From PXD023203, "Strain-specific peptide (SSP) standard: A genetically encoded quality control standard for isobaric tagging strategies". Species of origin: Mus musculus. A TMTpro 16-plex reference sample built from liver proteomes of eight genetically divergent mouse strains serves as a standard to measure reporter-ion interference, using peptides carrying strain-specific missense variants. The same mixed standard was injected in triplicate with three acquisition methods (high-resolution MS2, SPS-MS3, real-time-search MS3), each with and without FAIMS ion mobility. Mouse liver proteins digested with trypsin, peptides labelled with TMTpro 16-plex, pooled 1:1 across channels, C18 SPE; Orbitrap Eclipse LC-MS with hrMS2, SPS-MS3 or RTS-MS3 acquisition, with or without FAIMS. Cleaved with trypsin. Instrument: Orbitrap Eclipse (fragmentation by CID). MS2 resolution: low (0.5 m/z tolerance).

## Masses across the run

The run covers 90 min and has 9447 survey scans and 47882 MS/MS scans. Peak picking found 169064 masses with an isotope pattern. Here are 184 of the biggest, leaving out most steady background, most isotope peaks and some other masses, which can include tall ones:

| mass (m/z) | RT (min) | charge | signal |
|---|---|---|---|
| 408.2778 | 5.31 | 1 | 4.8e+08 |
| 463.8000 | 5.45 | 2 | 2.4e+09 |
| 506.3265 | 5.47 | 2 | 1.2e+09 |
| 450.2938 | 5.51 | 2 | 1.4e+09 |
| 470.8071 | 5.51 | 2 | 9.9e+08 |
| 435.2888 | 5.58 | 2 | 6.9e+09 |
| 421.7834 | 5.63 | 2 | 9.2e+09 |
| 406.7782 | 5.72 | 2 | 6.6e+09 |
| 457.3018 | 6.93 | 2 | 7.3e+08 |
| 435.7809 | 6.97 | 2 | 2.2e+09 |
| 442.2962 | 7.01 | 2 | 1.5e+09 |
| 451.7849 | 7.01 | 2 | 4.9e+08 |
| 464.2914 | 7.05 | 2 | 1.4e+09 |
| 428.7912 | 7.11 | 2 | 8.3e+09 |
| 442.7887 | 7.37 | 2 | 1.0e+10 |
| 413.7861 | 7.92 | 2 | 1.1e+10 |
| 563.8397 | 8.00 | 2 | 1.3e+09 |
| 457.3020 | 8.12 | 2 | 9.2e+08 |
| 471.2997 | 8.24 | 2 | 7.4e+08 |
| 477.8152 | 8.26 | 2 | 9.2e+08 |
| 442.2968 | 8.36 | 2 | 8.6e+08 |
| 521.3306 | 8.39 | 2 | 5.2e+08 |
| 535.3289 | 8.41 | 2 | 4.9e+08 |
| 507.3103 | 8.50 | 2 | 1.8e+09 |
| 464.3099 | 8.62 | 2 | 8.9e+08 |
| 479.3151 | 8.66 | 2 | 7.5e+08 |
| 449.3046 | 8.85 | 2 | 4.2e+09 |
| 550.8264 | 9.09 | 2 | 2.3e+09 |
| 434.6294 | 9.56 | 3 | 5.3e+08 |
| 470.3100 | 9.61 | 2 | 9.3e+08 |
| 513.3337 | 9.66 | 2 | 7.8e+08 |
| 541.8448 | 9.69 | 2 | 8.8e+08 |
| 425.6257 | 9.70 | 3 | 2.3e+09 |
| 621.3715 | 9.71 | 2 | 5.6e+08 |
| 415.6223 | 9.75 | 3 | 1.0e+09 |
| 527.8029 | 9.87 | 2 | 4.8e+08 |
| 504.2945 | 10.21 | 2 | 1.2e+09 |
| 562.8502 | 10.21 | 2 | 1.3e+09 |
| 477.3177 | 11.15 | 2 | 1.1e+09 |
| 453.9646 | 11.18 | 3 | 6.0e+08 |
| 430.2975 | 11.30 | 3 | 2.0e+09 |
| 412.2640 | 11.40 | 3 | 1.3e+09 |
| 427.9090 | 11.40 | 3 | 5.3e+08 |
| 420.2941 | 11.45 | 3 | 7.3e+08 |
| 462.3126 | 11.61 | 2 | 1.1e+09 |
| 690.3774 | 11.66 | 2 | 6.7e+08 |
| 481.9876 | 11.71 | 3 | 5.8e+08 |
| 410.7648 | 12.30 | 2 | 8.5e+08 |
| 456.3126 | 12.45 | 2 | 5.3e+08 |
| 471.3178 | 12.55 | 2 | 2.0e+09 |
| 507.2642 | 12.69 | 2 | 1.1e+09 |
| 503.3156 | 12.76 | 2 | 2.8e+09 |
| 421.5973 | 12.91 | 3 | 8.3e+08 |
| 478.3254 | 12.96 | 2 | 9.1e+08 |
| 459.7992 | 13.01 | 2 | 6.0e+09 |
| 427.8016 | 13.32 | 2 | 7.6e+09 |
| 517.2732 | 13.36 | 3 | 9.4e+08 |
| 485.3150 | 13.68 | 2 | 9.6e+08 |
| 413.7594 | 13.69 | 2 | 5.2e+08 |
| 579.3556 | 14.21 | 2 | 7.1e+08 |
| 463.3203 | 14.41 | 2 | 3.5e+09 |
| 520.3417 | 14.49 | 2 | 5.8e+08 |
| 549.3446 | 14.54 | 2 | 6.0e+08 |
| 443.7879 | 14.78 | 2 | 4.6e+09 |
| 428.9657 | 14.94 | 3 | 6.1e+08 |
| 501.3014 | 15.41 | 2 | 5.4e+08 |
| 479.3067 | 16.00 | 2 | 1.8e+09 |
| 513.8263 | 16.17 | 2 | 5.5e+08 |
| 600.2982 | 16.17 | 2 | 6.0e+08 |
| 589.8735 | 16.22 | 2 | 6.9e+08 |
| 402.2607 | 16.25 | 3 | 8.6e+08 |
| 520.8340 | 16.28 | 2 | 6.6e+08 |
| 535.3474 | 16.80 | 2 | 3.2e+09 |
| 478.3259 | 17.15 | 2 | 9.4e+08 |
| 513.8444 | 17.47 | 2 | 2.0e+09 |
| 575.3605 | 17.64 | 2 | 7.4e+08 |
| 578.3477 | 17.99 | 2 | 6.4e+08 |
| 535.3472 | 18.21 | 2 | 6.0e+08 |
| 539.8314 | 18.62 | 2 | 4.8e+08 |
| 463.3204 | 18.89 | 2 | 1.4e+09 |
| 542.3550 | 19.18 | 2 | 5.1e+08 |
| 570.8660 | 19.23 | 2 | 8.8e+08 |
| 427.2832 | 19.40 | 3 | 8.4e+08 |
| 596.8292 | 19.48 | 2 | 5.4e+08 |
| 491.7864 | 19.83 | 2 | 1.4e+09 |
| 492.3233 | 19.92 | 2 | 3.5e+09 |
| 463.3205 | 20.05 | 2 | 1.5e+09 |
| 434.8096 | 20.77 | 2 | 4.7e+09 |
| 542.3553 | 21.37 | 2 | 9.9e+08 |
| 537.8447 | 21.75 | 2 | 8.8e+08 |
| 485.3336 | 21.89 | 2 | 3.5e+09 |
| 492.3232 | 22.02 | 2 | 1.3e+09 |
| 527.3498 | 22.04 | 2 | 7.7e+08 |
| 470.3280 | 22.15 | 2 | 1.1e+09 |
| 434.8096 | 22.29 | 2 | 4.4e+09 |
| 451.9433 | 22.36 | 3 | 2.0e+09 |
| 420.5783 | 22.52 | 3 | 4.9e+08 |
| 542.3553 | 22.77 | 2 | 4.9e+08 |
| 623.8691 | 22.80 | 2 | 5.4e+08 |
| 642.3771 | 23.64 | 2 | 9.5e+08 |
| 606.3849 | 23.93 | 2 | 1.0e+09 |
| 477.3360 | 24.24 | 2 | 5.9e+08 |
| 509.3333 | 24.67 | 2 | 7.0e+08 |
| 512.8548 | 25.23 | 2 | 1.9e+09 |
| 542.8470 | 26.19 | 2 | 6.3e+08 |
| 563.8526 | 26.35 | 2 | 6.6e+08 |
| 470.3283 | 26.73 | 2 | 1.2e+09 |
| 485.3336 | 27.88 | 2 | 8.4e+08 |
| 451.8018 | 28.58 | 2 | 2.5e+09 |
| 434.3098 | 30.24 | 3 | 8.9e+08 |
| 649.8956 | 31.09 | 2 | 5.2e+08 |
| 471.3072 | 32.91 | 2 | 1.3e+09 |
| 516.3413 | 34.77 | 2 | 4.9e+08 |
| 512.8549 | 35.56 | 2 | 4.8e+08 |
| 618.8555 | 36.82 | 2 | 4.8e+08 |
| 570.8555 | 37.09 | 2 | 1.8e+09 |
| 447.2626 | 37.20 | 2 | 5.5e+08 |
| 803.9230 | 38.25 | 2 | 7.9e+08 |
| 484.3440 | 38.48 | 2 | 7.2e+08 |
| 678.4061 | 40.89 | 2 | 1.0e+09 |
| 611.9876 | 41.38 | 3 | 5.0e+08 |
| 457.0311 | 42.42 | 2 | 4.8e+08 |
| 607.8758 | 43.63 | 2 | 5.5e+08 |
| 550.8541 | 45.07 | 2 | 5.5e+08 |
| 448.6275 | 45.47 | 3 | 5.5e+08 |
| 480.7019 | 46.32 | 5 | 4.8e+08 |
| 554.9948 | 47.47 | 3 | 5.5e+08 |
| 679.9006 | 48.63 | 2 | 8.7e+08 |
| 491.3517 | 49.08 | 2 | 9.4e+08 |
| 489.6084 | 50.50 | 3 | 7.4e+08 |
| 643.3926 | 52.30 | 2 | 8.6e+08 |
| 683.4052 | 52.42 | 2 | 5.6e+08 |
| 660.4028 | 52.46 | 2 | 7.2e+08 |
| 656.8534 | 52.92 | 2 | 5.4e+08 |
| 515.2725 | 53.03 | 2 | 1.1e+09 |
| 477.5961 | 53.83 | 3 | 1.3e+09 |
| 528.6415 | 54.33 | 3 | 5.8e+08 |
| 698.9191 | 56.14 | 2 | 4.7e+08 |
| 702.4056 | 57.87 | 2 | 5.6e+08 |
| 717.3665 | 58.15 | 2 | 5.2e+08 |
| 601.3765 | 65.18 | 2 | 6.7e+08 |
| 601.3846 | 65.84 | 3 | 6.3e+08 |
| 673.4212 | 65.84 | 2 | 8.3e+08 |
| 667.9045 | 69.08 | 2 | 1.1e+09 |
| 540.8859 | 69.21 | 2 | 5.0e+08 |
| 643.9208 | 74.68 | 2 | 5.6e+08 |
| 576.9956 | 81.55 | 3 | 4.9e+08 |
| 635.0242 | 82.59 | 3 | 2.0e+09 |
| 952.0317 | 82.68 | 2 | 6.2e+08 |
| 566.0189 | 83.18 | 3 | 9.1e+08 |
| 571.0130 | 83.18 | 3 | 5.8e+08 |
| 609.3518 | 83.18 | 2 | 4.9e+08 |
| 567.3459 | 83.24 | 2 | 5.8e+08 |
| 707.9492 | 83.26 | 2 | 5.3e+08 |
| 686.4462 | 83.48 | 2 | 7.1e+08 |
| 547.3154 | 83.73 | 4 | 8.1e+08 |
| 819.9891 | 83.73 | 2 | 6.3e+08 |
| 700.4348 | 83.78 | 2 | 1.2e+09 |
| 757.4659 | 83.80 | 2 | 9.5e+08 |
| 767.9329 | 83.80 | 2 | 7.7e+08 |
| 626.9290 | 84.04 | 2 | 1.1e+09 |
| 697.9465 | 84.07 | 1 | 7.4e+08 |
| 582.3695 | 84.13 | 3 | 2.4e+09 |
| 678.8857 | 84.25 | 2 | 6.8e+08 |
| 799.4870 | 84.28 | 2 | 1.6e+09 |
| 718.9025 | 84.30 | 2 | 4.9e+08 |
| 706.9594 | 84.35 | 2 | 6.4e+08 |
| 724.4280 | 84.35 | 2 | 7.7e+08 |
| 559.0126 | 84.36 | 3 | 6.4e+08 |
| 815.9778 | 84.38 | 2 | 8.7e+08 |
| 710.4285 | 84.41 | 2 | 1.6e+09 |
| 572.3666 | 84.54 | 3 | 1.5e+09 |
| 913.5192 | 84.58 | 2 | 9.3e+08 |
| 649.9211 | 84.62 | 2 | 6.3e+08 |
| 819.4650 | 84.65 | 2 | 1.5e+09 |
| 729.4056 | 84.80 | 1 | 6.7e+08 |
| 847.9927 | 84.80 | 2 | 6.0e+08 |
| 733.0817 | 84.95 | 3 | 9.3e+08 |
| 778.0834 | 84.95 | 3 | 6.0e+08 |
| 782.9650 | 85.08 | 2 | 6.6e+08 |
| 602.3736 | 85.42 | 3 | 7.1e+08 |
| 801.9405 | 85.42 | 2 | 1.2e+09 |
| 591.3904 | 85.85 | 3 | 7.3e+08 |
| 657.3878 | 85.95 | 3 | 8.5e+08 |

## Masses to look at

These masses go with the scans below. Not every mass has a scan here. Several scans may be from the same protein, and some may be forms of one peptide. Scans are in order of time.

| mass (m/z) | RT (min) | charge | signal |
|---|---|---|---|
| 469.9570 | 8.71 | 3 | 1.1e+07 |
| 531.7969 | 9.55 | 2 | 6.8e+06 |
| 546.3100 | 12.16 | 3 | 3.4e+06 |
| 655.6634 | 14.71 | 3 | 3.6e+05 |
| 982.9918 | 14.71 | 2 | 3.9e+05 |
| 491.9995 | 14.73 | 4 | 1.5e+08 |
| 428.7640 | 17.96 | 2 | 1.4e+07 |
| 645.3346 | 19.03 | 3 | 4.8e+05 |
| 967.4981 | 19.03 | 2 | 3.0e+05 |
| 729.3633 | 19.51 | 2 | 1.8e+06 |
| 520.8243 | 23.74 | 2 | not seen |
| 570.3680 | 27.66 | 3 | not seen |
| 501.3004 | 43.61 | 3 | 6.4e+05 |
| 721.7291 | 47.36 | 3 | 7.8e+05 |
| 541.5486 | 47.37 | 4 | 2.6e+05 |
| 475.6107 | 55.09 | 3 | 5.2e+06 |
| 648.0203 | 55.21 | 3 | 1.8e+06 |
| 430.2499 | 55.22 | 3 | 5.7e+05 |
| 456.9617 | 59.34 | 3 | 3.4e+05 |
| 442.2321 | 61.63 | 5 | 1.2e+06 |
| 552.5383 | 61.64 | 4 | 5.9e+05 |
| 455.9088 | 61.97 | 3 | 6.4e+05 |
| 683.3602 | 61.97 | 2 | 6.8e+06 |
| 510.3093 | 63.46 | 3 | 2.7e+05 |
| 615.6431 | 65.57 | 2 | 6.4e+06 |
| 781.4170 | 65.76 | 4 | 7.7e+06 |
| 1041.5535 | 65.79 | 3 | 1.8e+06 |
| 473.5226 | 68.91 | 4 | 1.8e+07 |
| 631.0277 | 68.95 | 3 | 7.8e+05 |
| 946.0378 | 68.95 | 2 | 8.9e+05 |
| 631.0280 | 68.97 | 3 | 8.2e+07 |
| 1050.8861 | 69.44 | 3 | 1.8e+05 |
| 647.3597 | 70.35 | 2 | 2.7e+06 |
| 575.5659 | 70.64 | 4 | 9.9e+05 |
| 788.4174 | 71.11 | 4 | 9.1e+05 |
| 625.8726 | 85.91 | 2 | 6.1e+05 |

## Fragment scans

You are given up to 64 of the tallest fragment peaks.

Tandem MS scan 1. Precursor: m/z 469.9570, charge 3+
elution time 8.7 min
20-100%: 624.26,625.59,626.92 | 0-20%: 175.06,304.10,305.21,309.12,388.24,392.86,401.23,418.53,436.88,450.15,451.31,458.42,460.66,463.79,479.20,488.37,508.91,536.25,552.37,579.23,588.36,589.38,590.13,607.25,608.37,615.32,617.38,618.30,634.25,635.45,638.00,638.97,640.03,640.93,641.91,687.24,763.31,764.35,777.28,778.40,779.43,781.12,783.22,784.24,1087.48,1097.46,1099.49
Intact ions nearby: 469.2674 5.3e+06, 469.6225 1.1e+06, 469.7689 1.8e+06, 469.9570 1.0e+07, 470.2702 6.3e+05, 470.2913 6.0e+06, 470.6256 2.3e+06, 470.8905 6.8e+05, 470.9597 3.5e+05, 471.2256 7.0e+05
Peptide matches:
  (tmtpro)-SGSAPPRK(tmtpro) (strong, 90%)
Annotation: y1 at 451.31; b3 at 536.25; b4 or y2 at 607.25

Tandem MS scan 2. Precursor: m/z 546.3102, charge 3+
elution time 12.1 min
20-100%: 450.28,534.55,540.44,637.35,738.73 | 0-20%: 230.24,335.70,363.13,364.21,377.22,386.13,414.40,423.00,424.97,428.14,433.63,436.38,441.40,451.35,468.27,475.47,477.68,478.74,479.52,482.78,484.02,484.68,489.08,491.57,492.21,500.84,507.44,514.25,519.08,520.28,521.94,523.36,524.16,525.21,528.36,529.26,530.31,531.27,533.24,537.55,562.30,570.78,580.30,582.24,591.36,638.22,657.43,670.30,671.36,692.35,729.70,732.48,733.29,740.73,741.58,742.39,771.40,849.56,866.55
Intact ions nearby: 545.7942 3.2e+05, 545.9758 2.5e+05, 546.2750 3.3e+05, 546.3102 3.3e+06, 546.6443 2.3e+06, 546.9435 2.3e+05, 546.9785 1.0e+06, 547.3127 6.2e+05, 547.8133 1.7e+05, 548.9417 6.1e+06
Peptide matches:
  (tmtpro)-VEHTQTGT(fo)K(tmtpro) (strong, 90%)
Annotation: b4++ at 386.13; b5-H2O++ at 441.40; b5++ at 450.28; y6-H2O++ at 475.47; b6++ at 500.84; b7-H2O++ at 520.28; b7++ at 529.26; b2 at 533.24; p-H2O+++ at 540.44; y2-H2O at 562.30; y2 at 580.30; y3 at 637.35; y3 isotope at 638.22; b3 at 670.30; b3 isotope at 671.36; y4 at 738.73; b4 at 771.40; y5 at 866.55

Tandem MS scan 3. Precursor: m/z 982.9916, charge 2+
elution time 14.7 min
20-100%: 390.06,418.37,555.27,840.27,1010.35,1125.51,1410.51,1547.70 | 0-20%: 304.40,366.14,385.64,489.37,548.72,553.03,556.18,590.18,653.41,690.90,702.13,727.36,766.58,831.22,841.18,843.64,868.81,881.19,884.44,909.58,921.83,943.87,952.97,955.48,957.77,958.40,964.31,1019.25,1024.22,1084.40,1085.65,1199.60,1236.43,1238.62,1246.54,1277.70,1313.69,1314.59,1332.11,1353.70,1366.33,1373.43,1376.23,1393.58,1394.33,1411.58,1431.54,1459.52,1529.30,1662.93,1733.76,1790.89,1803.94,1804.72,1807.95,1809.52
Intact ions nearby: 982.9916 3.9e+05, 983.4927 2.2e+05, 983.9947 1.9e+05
Peptide matches:
  (tmtpro)-LHPNDEDIHTANER (very strong, 99%)
Annotation: a1 at 390.06; b1 at 418.37; y4 at 489.37; b2 at 555.27; b2 isotope at 556.18; y5 at 590.18; y6 at 727.36; b4 at 766.58; b12++ at 831.22; y7 at 840.27; y7 isotope at 841.18; b5 at 881.19; y8 at 955.48; b6 at 1010.35; y9 at 1084.40; b7 at 1125.51; y10 at 1199.60; b8 at 1238.62; y11 at 1313.69; y12-NH3 at 1393.58; y12 at 1410.51; y12 isotope at 1411.58; b10-NH3 at 1459.52; y13 or b11 at 1547.70; b13 at 1790.89

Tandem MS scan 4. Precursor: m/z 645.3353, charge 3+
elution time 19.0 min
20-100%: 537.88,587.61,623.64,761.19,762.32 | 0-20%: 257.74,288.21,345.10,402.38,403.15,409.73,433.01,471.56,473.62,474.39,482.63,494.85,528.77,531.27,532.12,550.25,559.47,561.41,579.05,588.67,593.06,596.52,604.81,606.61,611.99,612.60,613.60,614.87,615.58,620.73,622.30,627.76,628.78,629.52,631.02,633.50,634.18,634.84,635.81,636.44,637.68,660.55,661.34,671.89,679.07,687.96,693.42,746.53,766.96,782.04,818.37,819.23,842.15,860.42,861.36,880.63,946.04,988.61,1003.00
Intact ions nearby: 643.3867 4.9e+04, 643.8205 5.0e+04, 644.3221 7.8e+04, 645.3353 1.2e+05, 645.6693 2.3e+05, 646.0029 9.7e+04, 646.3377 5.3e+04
Peptide matches:
  (tmtpro)-QQQEQQVTEENLR (very strong, 99%)
Annotation: y2 at 288.21; y3 at 402.38; b4++ at 409.73; y8++ at 494.85; b6-H2O++ at 528.77; y4 at 531.27; b6++ at 537.88; b2 at 561.41; b7++ at 587.61; y10++ at 623.64; b8++ at 637.68; y5 at 660.55; b9-H2O++ at 693.42; y6 at 761.19; y6 isotope at 762.32; b10++ at 766.96; b4 at 818.37; b4 isotope at 819.23; y7 at 860.42; y7 isotope at 861.36; b12++ at 880.63; y8 at 988.61

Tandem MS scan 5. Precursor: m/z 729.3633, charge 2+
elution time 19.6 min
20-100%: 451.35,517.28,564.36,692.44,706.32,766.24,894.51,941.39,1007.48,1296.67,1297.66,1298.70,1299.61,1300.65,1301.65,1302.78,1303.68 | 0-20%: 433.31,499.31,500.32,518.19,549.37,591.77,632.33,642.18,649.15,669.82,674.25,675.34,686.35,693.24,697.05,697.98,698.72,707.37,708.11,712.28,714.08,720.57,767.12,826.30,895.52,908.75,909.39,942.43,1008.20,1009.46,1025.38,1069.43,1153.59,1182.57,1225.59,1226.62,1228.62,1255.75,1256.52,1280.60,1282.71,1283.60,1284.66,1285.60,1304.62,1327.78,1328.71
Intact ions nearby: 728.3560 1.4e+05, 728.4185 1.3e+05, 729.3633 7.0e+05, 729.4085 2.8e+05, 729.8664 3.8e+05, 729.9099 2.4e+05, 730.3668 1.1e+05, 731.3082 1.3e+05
Peptide matches:
  (tmtpro)-S(fo)EYNDQLTR (weak, 40%)
  other (weak, 60%)
Annotation: y4-H2O at 499.31; y4 at 517.28; y4 isotope at 518.19; b2 at 549.37; y5 at 632.33; b3 at 712.28; p-H2O++ at 720.57; b4 at 826.30; y7 at 909.39; b5 at 941.39; b5 isotope at 942.43; b6 at 1069.43; b7 at 1182.57; b8 at 1283.60; b8 isotope at 1284.66

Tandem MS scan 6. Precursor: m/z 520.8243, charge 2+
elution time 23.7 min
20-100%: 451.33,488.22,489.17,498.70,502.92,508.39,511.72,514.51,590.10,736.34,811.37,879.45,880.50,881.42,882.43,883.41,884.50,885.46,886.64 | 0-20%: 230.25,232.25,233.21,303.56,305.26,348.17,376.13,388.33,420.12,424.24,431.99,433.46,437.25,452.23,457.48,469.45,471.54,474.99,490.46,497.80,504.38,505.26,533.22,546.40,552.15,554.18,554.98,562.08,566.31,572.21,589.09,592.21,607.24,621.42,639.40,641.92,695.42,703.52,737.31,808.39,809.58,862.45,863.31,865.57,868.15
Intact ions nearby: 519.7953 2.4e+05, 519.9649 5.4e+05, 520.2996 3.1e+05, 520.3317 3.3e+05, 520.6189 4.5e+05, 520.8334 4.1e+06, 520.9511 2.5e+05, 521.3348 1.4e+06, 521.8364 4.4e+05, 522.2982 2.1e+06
Peptide matches: unidentified

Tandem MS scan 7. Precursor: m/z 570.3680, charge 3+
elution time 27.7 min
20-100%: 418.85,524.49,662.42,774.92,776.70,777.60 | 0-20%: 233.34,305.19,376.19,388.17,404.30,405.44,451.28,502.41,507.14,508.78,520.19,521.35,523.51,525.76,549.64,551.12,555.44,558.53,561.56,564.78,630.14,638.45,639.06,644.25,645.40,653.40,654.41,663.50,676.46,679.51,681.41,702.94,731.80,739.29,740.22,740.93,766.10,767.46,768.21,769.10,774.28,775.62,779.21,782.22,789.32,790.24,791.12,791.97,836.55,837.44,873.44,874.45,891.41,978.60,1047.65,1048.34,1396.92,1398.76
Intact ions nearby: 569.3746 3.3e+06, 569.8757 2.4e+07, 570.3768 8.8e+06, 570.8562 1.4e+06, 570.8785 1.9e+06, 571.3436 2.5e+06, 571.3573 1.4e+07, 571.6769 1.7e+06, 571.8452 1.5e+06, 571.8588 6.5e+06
Peptide matches:
  (tmtpro)-VK(tmtpro)PNPNK(tmtpro) (very strong, 99%)
Annotation: a1 at 376.19; b1 at 404.30; b1 isotope at 405.44; b2++ at 418.85; y1 at 451.28; b4++ at 524.49; b6++ at 630.14; y6++ at 653.40; y3 at 662.42; y3 isotope at 663.50; b2 at 836.55; y5 at 873.44; y5 isotope at 874.45; b4 at 1047.65

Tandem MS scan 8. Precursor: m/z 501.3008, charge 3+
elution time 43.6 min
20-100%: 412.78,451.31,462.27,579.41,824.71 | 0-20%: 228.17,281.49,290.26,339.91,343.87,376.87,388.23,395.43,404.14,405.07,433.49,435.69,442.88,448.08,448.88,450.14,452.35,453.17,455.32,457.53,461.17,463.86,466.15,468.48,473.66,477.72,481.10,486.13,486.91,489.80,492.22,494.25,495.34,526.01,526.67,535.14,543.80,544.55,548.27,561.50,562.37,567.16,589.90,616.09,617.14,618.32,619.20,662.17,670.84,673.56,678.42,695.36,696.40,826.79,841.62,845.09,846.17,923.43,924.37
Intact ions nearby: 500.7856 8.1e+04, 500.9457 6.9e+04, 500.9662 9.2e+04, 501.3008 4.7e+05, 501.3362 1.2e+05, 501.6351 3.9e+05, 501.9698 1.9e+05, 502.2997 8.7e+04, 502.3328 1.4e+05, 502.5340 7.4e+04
Peptide matches:
  (tmtpro)-VYQEVQK(tmtpro) (very strong, 98%)
Annotation: y2++ at 290.26; y3++ at 339.91; b4++ at 412.78; y1 at 451.31; y1 isotope at 452.35; b5++ at 462.27; y5++ at 468.48; y2 at 579.41; b3 at 695.36; b4 at 824.71; b5 at 923.43; b5 isotope at 924.37

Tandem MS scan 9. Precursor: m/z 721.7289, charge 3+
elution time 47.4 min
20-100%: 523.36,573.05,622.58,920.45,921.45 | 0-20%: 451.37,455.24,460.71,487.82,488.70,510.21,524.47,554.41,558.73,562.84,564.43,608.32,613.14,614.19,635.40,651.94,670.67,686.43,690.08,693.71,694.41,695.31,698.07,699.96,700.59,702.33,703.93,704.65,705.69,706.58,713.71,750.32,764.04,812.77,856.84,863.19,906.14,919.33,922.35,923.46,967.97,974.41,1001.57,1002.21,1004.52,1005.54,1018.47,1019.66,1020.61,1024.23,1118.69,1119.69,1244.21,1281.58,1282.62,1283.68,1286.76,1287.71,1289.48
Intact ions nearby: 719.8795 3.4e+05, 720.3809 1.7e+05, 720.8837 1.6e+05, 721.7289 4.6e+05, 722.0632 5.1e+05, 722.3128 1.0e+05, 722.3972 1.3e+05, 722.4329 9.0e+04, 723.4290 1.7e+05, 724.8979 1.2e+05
Peptide matches:
  (tmtpro)-MVSQSHAVVPEGADK(tmtpro) (very strong, 99%)
Annotation: y1 at 451.37; y6++ at 460.71; b7++ at 523.36; b8++ at 573.05; b9++ or b3 at 622.58; y4 at 694.41; b4 at 750.32; y6 at 920.45; y6 isotope at 921.45; b6 at 974.41; y7 at 1019.66; y7 isotope at 1020.61; y8 at 1118.69

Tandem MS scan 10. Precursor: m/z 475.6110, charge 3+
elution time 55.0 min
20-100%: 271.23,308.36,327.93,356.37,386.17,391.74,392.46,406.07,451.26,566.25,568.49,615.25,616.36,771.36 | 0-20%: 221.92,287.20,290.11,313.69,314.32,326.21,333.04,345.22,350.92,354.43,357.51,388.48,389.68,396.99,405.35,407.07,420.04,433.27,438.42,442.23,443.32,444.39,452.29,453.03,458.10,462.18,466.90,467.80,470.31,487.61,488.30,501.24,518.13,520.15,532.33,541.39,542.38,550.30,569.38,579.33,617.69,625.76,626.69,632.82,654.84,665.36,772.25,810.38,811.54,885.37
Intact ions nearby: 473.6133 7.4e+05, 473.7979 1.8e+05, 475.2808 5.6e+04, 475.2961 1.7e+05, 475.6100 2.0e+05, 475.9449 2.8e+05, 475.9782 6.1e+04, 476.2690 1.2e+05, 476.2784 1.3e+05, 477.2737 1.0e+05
Peptide matches:
  (tmtpro)-HVLGVPLDDR (very strong, 99%)
Annotation: b2++ at 271.23; y2 at 290.11; y5++ at 308.36; b3++ at 327.93; b4++ at 356.37; y7++ at 386.17; b5++ at 406.07; b1 at 442.23; y4-NH3 at 501.24; y4 at 518.13; b2 at 541.39; b8++ at 568.49; y5 at 615.25; y7 at 771.36; y7 isotope at 772.25; b5 at 810.38; b5 isotope at 811.54

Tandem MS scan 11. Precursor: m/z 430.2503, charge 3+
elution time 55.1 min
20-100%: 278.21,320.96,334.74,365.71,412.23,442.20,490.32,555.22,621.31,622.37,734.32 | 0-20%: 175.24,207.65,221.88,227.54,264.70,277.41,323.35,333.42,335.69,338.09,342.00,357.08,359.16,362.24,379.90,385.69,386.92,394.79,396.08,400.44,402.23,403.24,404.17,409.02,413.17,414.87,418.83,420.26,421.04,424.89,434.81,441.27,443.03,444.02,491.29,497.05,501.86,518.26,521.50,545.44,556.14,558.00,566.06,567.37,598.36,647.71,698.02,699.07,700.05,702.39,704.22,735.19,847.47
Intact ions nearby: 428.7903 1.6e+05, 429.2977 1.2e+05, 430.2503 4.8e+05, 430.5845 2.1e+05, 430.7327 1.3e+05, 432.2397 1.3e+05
Peptide matches:
  (tmtpro)-HLLMSIDR (very strong, 99%)
Annotation: y1 at 175.24; b2++ at 278.21; b3++ at 334.74; b4++ at 400.44; y3 at 403.24; b1 at 442.20; b1 isotope at 443.03; b5++ at 444.02; y4 at 490.32; b2 at 555.22; b2 isotope at 556.14; b7++ at 558.00; y5 at 621.31; y5 isotope at 622.37; y6 at 734.32; y6 isotope at 735.19; y7 at 847.47

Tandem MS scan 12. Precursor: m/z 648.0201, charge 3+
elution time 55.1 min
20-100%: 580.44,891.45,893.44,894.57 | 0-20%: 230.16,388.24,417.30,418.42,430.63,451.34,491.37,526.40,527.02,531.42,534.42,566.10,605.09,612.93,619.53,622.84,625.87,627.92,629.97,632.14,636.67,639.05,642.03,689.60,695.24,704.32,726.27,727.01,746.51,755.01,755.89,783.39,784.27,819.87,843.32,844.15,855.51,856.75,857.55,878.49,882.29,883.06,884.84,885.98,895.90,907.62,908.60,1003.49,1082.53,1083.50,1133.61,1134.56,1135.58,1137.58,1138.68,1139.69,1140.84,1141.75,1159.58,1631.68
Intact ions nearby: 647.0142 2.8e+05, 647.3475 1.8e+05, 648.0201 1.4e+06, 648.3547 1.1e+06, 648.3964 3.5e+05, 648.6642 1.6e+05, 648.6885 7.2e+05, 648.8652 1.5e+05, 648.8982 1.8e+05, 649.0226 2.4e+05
Peptide matches:
  (tmtpro)-WNVRPSDMSNK(tmtpro) (very strong, 99%)
Annotation: y1 at 451.34; b1 at 491.37; b7++ at 580.44; p-H2O+++ at 642.03; b9++ at 689.60; b10++ at 746.51; y4 at 783.39; y4 isotope at 784.27; b4-NH3 at 843.32; b4-NH3 isotope at 844.15; y7 at 1082.53; y7 isotope at 1083.50; b7 at 1159.58

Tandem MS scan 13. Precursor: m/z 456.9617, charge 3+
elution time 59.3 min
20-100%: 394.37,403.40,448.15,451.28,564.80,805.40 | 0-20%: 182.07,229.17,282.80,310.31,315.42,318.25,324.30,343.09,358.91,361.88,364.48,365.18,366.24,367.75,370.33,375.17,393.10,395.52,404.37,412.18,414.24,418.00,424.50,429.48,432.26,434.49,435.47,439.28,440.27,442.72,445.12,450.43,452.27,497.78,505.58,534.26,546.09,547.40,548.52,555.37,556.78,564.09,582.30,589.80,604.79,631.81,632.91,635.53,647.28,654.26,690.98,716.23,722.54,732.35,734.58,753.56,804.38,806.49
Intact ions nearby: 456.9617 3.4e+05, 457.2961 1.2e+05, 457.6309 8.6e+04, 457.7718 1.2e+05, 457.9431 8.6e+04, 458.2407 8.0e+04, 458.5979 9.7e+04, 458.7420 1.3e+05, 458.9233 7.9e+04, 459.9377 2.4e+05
Peptide matches:
  (tmtpro)-QTLSALK(tmtpro) (strong, 90%)
Annotation: y2++ at 282.80; b4-H2O++ at 358.91; y4++ at 361.88; b4++ at 367.75; b5-H2O++ at 394.37; b5++ at 403.40; y1 at 451.28; y1 isotope at 452.27; b2 at 534.26; b3 at 647.28; y4 at 722.54; b5 at 805.40; b5 isotope at 806.49

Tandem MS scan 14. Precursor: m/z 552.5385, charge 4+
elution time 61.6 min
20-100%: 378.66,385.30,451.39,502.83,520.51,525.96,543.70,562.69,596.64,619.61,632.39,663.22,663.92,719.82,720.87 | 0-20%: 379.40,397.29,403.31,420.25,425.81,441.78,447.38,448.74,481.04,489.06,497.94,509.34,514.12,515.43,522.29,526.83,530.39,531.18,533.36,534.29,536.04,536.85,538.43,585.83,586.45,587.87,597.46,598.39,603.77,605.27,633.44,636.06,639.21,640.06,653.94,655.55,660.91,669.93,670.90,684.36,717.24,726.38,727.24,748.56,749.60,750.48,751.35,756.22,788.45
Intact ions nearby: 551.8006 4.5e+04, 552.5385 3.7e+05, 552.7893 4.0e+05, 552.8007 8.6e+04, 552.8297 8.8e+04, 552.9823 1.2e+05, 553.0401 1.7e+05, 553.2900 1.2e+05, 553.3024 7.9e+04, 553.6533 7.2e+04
Peptide matches:
  (tmtpro)-DLVHLSHTMLHGDGTNR (very strong, 99%)
Annotation: b4++ at 385.30; b1 at 420.25; y4 at 447.38; b2-H2O at 515.43; b2 at 533.36; y6 at 619.61; b3 at 632.39; b3 isotope at 633.44; b9++ at 669.93; y13++ at 719.82; y14++ at 788.45

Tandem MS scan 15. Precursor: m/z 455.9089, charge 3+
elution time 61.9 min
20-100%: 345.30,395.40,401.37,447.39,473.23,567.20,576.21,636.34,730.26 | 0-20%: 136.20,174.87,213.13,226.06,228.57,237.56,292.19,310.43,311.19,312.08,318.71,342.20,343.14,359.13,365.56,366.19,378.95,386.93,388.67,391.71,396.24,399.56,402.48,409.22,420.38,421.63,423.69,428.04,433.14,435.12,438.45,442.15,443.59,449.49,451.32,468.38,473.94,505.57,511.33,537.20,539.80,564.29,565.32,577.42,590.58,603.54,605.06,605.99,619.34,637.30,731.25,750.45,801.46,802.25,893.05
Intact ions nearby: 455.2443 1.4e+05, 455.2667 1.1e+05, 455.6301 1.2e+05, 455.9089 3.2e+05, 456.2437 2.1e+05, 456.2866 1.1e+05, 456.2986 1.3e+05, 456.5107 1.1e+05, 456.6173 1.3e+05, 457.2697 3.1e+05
Peptide matches:
  (tmtpro)-DFYYQGLR (very strong, 99%)
Annotation: imm Y at 136.20; y5++ at 318.71; y3 at 345.30; b1 at 420.38; b4++ at 447.39; y4 at 473.23; y7++ at 473.94; b5++ at 511.33; b6++ at 539.80; b2 at 567.20; y5 at 636.34; y5 isotope at 637.30; b3 at 730.26; b3 isotope at 731.25

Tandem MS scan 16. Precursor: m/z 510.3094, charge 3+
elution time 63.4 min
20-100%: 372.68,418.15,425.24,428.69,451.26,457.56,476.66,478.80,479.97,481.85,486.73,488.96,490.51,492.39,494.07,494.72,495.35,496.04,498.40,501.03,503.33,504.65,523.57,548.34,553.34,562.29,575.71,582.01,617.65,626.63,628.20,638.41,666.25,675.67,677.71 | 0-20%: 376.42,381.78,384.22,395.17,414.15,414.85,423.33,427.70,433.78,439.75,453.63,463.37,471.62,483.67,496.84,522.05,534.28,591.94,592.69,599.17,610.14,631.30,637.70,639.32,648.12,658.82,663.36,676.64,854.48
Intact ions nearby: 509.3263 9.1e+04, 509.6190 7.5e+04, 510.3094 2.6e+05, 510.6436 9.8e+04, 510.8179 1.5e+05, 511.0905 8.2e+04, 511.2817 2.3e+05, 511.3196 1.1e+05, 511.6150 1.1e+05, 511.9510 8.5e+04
Peptide matches:
  (tmtpro)-TGVISTLQIHR (very strong, 99%)
Annotation: b5++ at 381.78; y6++ at 384.22; y3 at 425.24; y7++ at 427.70; b2 at 463.37; b7-H2O++ at 479.97; b7++ at 488.96; p-H2O+++ at 504.65; a3 or y9++ at 534.28; y4 at 553.34; b3 or y10++ at 562.29; y5 at 666.25; b10++ at 677.71; y7 at 854.48

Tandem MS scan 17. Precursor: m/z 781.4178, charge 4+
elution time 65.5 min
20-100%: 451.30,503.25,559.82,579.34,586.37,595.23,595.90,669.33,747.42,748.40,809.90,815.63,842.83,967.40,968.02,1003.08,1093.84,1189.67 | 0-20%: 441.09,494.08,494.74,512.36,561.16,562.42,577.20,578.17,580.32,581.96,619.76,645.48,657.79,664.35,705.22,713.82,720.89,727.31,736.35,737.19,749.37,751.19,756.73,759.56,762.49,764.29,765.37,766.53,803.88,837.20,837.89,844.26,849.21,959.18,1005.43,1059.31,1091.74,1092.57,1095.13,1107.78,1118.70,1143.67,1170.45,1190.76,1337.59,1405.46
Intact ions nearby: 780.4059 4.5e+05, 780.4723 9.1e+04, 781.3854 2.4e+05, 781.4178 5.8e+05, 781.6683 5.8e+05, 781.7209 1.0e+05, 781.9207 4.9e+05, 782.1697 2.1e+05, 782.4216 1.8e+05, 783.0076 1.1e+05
Peptide matches:
  (tmtpro)-DSTQTPAIAPQSQPAATDSSVSVQK(tmtpro) (strong, 90%)
Annotation: y1 at 451.30; b8++ at 559.82; y2-NH3 at 562.42; y2 at 579.34; b4 at 736.35; y12++ at 747.42; y4-NH3 at 748.40; y4-NH3 isotope at 749.37; y4 at 765.37; y4 isotope at 766.53; b13++ at 815.63; b5 at 837.20; y16++ at 967.40; y17++ at 1003.08; b7 at 1005.43; y19++ at 1095.13; b8 at 1118.70; y20++ at 1143.67; b9 at 1189.67; b9 isotope at 1190.76

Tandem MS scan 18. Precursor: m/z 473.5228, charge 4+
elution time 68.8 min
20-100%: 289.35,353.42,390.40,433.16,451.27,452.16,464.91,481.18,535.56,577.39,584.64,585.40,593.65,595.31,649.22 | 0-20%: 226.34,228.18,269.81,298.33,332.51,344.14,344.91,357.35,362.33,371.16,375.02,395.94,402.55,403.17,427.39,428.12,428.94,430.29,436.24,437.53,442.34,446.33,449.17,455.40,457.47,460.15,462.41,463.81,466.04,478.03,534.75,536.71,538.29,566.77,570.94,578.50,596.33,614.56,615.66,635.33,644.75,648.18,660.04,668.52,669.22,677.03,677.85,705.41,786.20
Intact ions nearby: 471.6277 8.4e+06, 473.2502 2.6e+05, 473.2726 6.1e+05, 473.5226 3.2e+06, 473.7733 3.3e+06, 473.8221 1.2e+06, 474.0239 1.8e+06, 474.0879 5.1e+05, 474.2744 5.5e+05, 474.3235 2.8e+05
Peptide matches:
  (tmtpro)-HLWNVDVQGSK(tmtpro) (very strong, 99%)
Annotation: y2++ at 269.81; y3++ at 298.33; y4++ or b3-H2O++ at 362.33; y1-H2O at 433.16; b1 at 442.34; y1 at 451.27; y6-H2O++ at 460.15; b6++ at 535.56; y2 at 538.29; b7++ at 584.64; y3 at 595.31; y3 isotope at 596.33; b8++ at 649.22; b9++ at 677.85; y4-H2O at 705.41

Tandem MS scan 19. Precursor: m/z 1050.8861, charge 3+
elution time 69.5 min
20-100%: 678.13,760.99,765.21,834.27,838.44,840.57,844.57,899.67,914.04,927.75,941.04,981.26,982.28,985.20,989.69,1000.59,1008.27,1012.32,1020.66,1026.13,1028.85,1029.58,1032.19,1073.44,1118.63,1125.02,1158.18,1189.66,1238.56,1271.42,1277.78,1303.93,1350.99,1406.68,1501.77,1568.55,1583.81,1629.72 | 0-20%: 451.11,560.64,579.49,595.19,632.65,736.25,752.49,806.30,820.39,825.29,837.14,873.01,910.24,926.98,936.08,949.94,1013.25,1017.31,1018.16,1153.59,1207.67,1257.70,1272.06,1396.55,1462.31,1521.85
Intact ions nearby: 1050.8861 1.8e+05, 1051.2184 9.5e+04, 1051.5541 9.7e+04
Against scan 17, the neutral mass is about 27.99 Da heavier. Shared peaks include scan 17's b4, b8, b9, y1 and y2. Shifted by that mass, divided by the ion's charge: that scan's y17++ to 1017.31.
Peptide matches:
  (tmtpro)-DSTQTPAIAPQSQPAAT(fo)DSSVSVQK(tmtpro) (weak, 60%)
  (tmtpro)-DSTQTPAIAPQSQPAATDS(fo)SVSVQK(tmtpro) (very weak, 10%)
  (tmtpro)-DSTQTPAIAPQSQPAATDSS(fo)VSVQK(tmtpro) (very weak, 10%)
  other (very weak, 20%)
Annotation for the leading candidate: y1 at 451.11; y2 at 579.49; b4 at 736.25; y12-H2O++ at 752.49; b5-NH3 at 820.39; y13++ at 825.29; b15++ at 899.67; y17++ at 1017.31; y18++ at 1073.44; b8 at 1118.63; y8 at 1153.59; b9 at 1189.66; y22++ at 1272.06; b23-H2O++ at 1277.78; b24++ at 1350.99; y11-H2O at 1406.68; b12 at 1501.77; y12 at 1521.85; b13 at 1629.72

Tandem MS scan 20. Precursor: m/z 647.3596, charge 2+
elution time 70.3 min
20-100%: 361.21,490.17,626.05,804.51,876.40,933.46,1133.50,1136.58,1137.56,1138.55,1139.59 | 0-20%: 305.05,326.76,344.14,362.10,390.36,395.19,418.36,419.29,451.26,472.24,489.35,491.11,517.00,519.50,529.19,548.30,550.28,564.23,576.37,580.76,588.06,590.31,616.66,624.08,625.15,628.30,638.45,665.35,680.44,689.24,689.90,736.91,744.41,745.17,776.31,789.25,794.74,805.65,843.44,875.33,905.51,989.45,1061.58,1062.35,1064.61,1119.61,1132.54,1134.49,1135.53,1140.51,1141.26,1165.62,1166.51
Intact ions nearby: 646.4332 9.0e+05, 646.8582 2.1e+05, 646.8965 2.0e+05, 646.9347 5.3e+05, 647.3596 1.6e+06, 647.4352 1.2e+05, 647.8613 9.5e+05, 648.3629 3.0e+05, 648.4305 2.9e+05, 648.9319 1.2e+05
Peptide matches:
  (tmtpro)-LATVDEWR (very strong, 99%)
Annotation: y2 at 361.21; y2 isotope at 362.10; a1 at 390.36; b1 at 418.36; b1 isotope at 419.29; y3-H2O at 472.24; b2 at 489.35; y3 at 490.17; y3 isotope at 491.11; b3 at 590.31; p-H2O++ at 638.45; b5 at 804.51; b5 isotope at 805.65; y7 at 876.40; a6 at 905.51; b6 at 933.46; b7 at 1119.61

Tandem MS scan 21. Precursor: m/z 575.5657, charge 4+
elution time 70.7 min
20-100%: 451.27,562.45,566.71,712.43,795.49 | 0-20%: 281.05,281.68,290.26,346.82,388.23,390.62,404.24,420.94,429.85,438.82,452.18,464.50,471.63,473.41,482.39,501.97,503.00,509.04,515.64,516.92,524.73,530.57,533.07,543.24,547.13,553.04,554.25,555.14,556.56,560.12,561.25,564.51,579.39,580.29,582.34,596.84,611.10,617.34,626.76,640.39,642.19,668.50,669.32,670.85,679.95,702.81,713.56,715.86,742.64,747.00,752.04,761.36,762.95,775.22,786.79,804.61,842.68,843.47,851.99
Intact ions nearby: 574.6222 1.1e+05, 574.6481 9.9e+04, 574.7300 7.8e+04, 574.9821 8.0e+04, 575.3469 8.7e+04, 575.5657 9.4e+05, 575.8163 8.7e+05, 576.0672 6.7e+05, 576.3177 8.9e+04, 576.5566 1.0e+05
Peptide matches:
  (tmtpro)-VVGNTTSGSYSYSIQK(tmtpro) (very strong, 99%)
Annotation: y2++ at 290.26; b5++ at 388.23; b1 at 404.24; b6++ at 438.82; y1 at 451.27; y1 isotope at 452.18; y2-NH3 at 562.45; y2 at 579.39; y2 isotope at 580.29; y10++ at 712.43; y11++ at 762.95; b13-H2O++ at 795.49; b14-H2O++ at 851.99

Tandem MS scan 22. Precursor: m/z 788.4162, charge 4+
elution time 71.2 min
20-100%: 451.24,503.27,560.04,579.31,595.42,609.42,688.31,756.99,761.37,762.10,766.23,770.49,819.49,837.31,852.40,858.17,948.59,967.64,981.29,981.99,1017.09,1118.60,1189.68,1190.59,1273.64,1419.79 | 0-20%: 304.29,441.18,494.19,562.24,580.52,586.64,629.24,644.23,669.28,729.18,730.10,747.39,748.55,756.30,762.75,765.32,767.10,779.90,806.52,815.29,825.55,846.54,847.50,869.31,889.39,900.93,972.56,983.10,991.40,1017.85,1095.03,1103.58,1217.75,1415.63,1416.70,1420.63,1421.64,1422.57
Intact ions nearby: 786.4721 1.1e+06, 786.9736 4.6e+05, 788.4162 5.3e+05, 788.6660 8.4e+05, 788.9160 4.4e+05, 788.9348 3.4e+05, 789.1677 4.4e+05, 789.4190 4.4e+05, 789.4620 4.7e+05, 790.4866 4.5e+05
Peptide matches: unidentified

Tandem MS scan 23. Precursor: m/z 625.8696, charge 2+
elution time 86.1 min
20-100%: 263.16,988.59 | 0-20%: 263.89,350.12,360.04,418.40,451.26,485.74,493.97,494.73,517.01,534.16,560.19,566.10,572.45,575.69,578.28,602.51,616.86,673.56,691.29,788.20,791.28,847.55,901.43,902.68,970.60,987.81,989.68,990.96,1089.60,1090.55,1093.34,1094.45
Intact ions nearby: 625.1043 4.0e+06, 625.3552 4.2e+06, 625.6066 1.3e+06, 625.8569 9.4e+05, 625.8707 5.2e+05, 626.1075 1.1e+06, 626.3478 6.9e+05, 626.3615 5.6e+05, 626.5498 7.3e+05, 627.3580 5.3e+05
Peptide matches:
  (tmtpro)-VGVIDLSPF (very strong, 99%)
Annotation: y2 at 263.16; y3 at 350.12; y5 at 578.28; p-H2O++ at 616.86; b4 at 673.56; y6 at 691.29; b6 at 901.43; b7-H2O at 970.60; b7 at 988.59; b7 isotope at 989.68

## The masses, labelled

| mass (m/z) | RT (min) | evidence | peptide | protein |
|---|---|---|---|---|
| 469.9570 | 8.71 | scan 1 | (tmtpro)-SGSAPPRK(tmtpro) | Slc2a2 |
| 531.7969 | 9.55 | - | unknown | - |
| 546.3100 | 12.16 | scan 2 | (tmtpro)-VEHTQTGT(fo)K(tmtpro) | Pygl |
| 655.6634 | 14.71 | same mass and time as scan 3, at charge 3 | (tmtpro)-LHPNDEDIHTANER | Asl |
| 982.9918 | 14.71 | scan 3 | (tmtpro)-LHPNDEDIHTANER | Asl |
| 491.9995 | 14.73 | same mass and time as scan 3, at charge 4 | (tmtpro)-LHPNDEDIHTANER | Asl |
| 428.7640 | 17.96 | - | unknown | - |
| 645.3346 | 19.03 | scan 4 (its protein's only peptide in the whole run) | (tmtpro)-QQQEQQVTEENLR | Plvap (rests on one peptide) |
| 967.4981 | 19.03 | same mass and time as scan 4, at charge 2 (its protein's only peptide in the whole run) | (tmtpro)-QQQEQQVTEENLR | Plvap (rests on one peptide) |
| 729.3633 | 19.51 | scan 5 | (tmtpro)-S(fo)EYNDQLTR (only a guess) | Cpt2, if the peptide is right |
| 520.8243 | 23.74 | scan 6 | unknown | - |
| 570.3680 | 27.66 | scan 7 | (tmtpro)-VK(tmtpro)PNPNK(tmtpro) | Tat |
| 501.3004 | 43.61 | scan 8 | (tmtpro)-VYQEVQK(tmtpro) | Mrps15 |
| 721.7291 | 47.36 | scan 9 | (tmtpro)-MVSQSHAVVPEGADK(tmtpro) | Mrc1 |
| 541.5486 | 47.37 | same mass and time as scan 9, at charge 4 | (tmtpro)-MVSQSHAVVPEGADK(tmtpro) | Mrc1 |
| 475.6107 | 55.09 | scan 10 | (tmtpro)-HVLGVPLDDR | Slc2a2 |
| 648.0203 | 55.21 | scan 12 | (tmtpro)-WNVRPSDMSNK(tmtpro) | Tat |
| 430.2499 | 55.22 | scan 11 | (tmtpro)-HLLMSIDR | Mrps15 |
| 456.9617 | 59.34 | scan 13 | (tmtpro)-QTLSALK(tmtpro) | Cmas |
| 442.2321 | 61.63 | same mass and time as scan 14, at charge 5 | (tmtpro)-DLVHLSHTMLHGDGTNR | Cpt2 |
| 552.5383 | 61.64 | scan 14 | (tmtpro)-DLVHLSHTMLHGDGTNR | Cpt2 |
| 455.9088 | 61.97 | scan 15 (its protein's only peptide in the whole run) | (tmtpro)-DFYYQGLR | Hsd3b7 (rests on one peptide) |
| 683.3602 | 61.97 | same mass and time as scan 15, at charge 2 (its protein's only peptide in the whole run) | (tmtpro)-DFYYQGLR | Hsd3b7 (rests on one peptide) |
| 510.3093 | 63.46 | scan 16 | (tmtpro)-TGVISTLQIHR | Asl |
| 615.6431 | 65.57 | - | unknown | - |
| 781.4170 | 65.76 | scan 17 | (tmtpro)-DSTQTPAIAPQSQPAATDSSVSVQK(tmtpro) | Cpt2 |
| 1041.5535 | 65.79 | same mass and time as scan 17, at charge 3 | (tmtpro)-DSTQTPAIAPQSQPAATDSSVSVQK(tmtpro) | Cpt2 |
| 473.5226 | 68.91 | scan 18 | (tmtpro)-HLWNVDVQGSK(tmtpro) | Asl |
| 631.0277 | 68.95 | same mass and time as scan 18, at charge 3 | (tmtpro)-HLWNVDVQGSK(tmtpro) | Asl |
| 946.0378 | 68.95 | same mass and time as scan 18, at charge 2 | (tmtpro)-HLWNVDVQGSK(tmtpro) | Asl |
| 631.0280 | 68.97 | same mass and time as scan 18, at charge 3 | (tmtpro)-HLWNVDVQGSK(tmtpro) | Asl |
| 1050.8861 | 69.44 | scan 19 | (tmtpro)-DSTQTPAIAPQSQPAAT(fo)DSSVSVQK(tmtpro) (site uncertain) | Cpt2 |
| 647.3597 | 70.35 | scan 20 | (tmtpro)-LATVDEWR | Cmas |
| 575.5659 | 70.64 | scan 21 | (tmtpro)-VVGNTTSGSYSYSIQK(tmtpro) | Dmgdh |
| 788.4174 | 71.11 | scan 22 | unknown | - |
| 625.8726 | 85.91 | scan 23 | (tmtpro)-VGVIDLSPF | Dmgdh |

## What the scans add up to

- Scans 1 and 10: 2 peptides of Solute carrier family 2, facilitated glucose transporter member 2 (Slc2a2, P14246). These scans cover residues 44-53 and 502-509 of its 523 residues.
- Scans 3, 16 and 18: 3 peptides of Argininosuccinate lyase (Asl, Q91YI0). These scans cover residues 33-43, 81-94 and 347-357 of its 464 residues.
- Scans 7 and 12: 2 peptides of Tyrosine aminotransferase (Tat, Q8QZR1). These scans cover residues 41-51 and 65-71 of its 454 residues.
- Scans 8 and 11: 2 peptides of Small ribosomal subunit protein uS15m (Mrps15, Q9DC71). These scans cover residues 156-163 and 214-220 of its 258 residues.
- Scans 13 and 20: 2 peptides of N-acylneuraminate cytidylyltransferase (Cmas, Q99KK2). These scans cover residues 330-336 and 349-356 of its 432 residues.
- Scans 14, 17 and 19: 2 peptides of Carnitine O-palmitoyltransferase 2, mitochondrial (Cpt2, P52825). These scans cover residues 334-350 and 390-414 of its 658 residues. Scan 5 may belong here too.
- Scans 21 and 23: 2 peptides of Dimethylglycine dehydrogenase, mitochondrial (Dmgdh, Q9DBT9). These scans cover residues 522-530 and 789-804 of its 869 residues.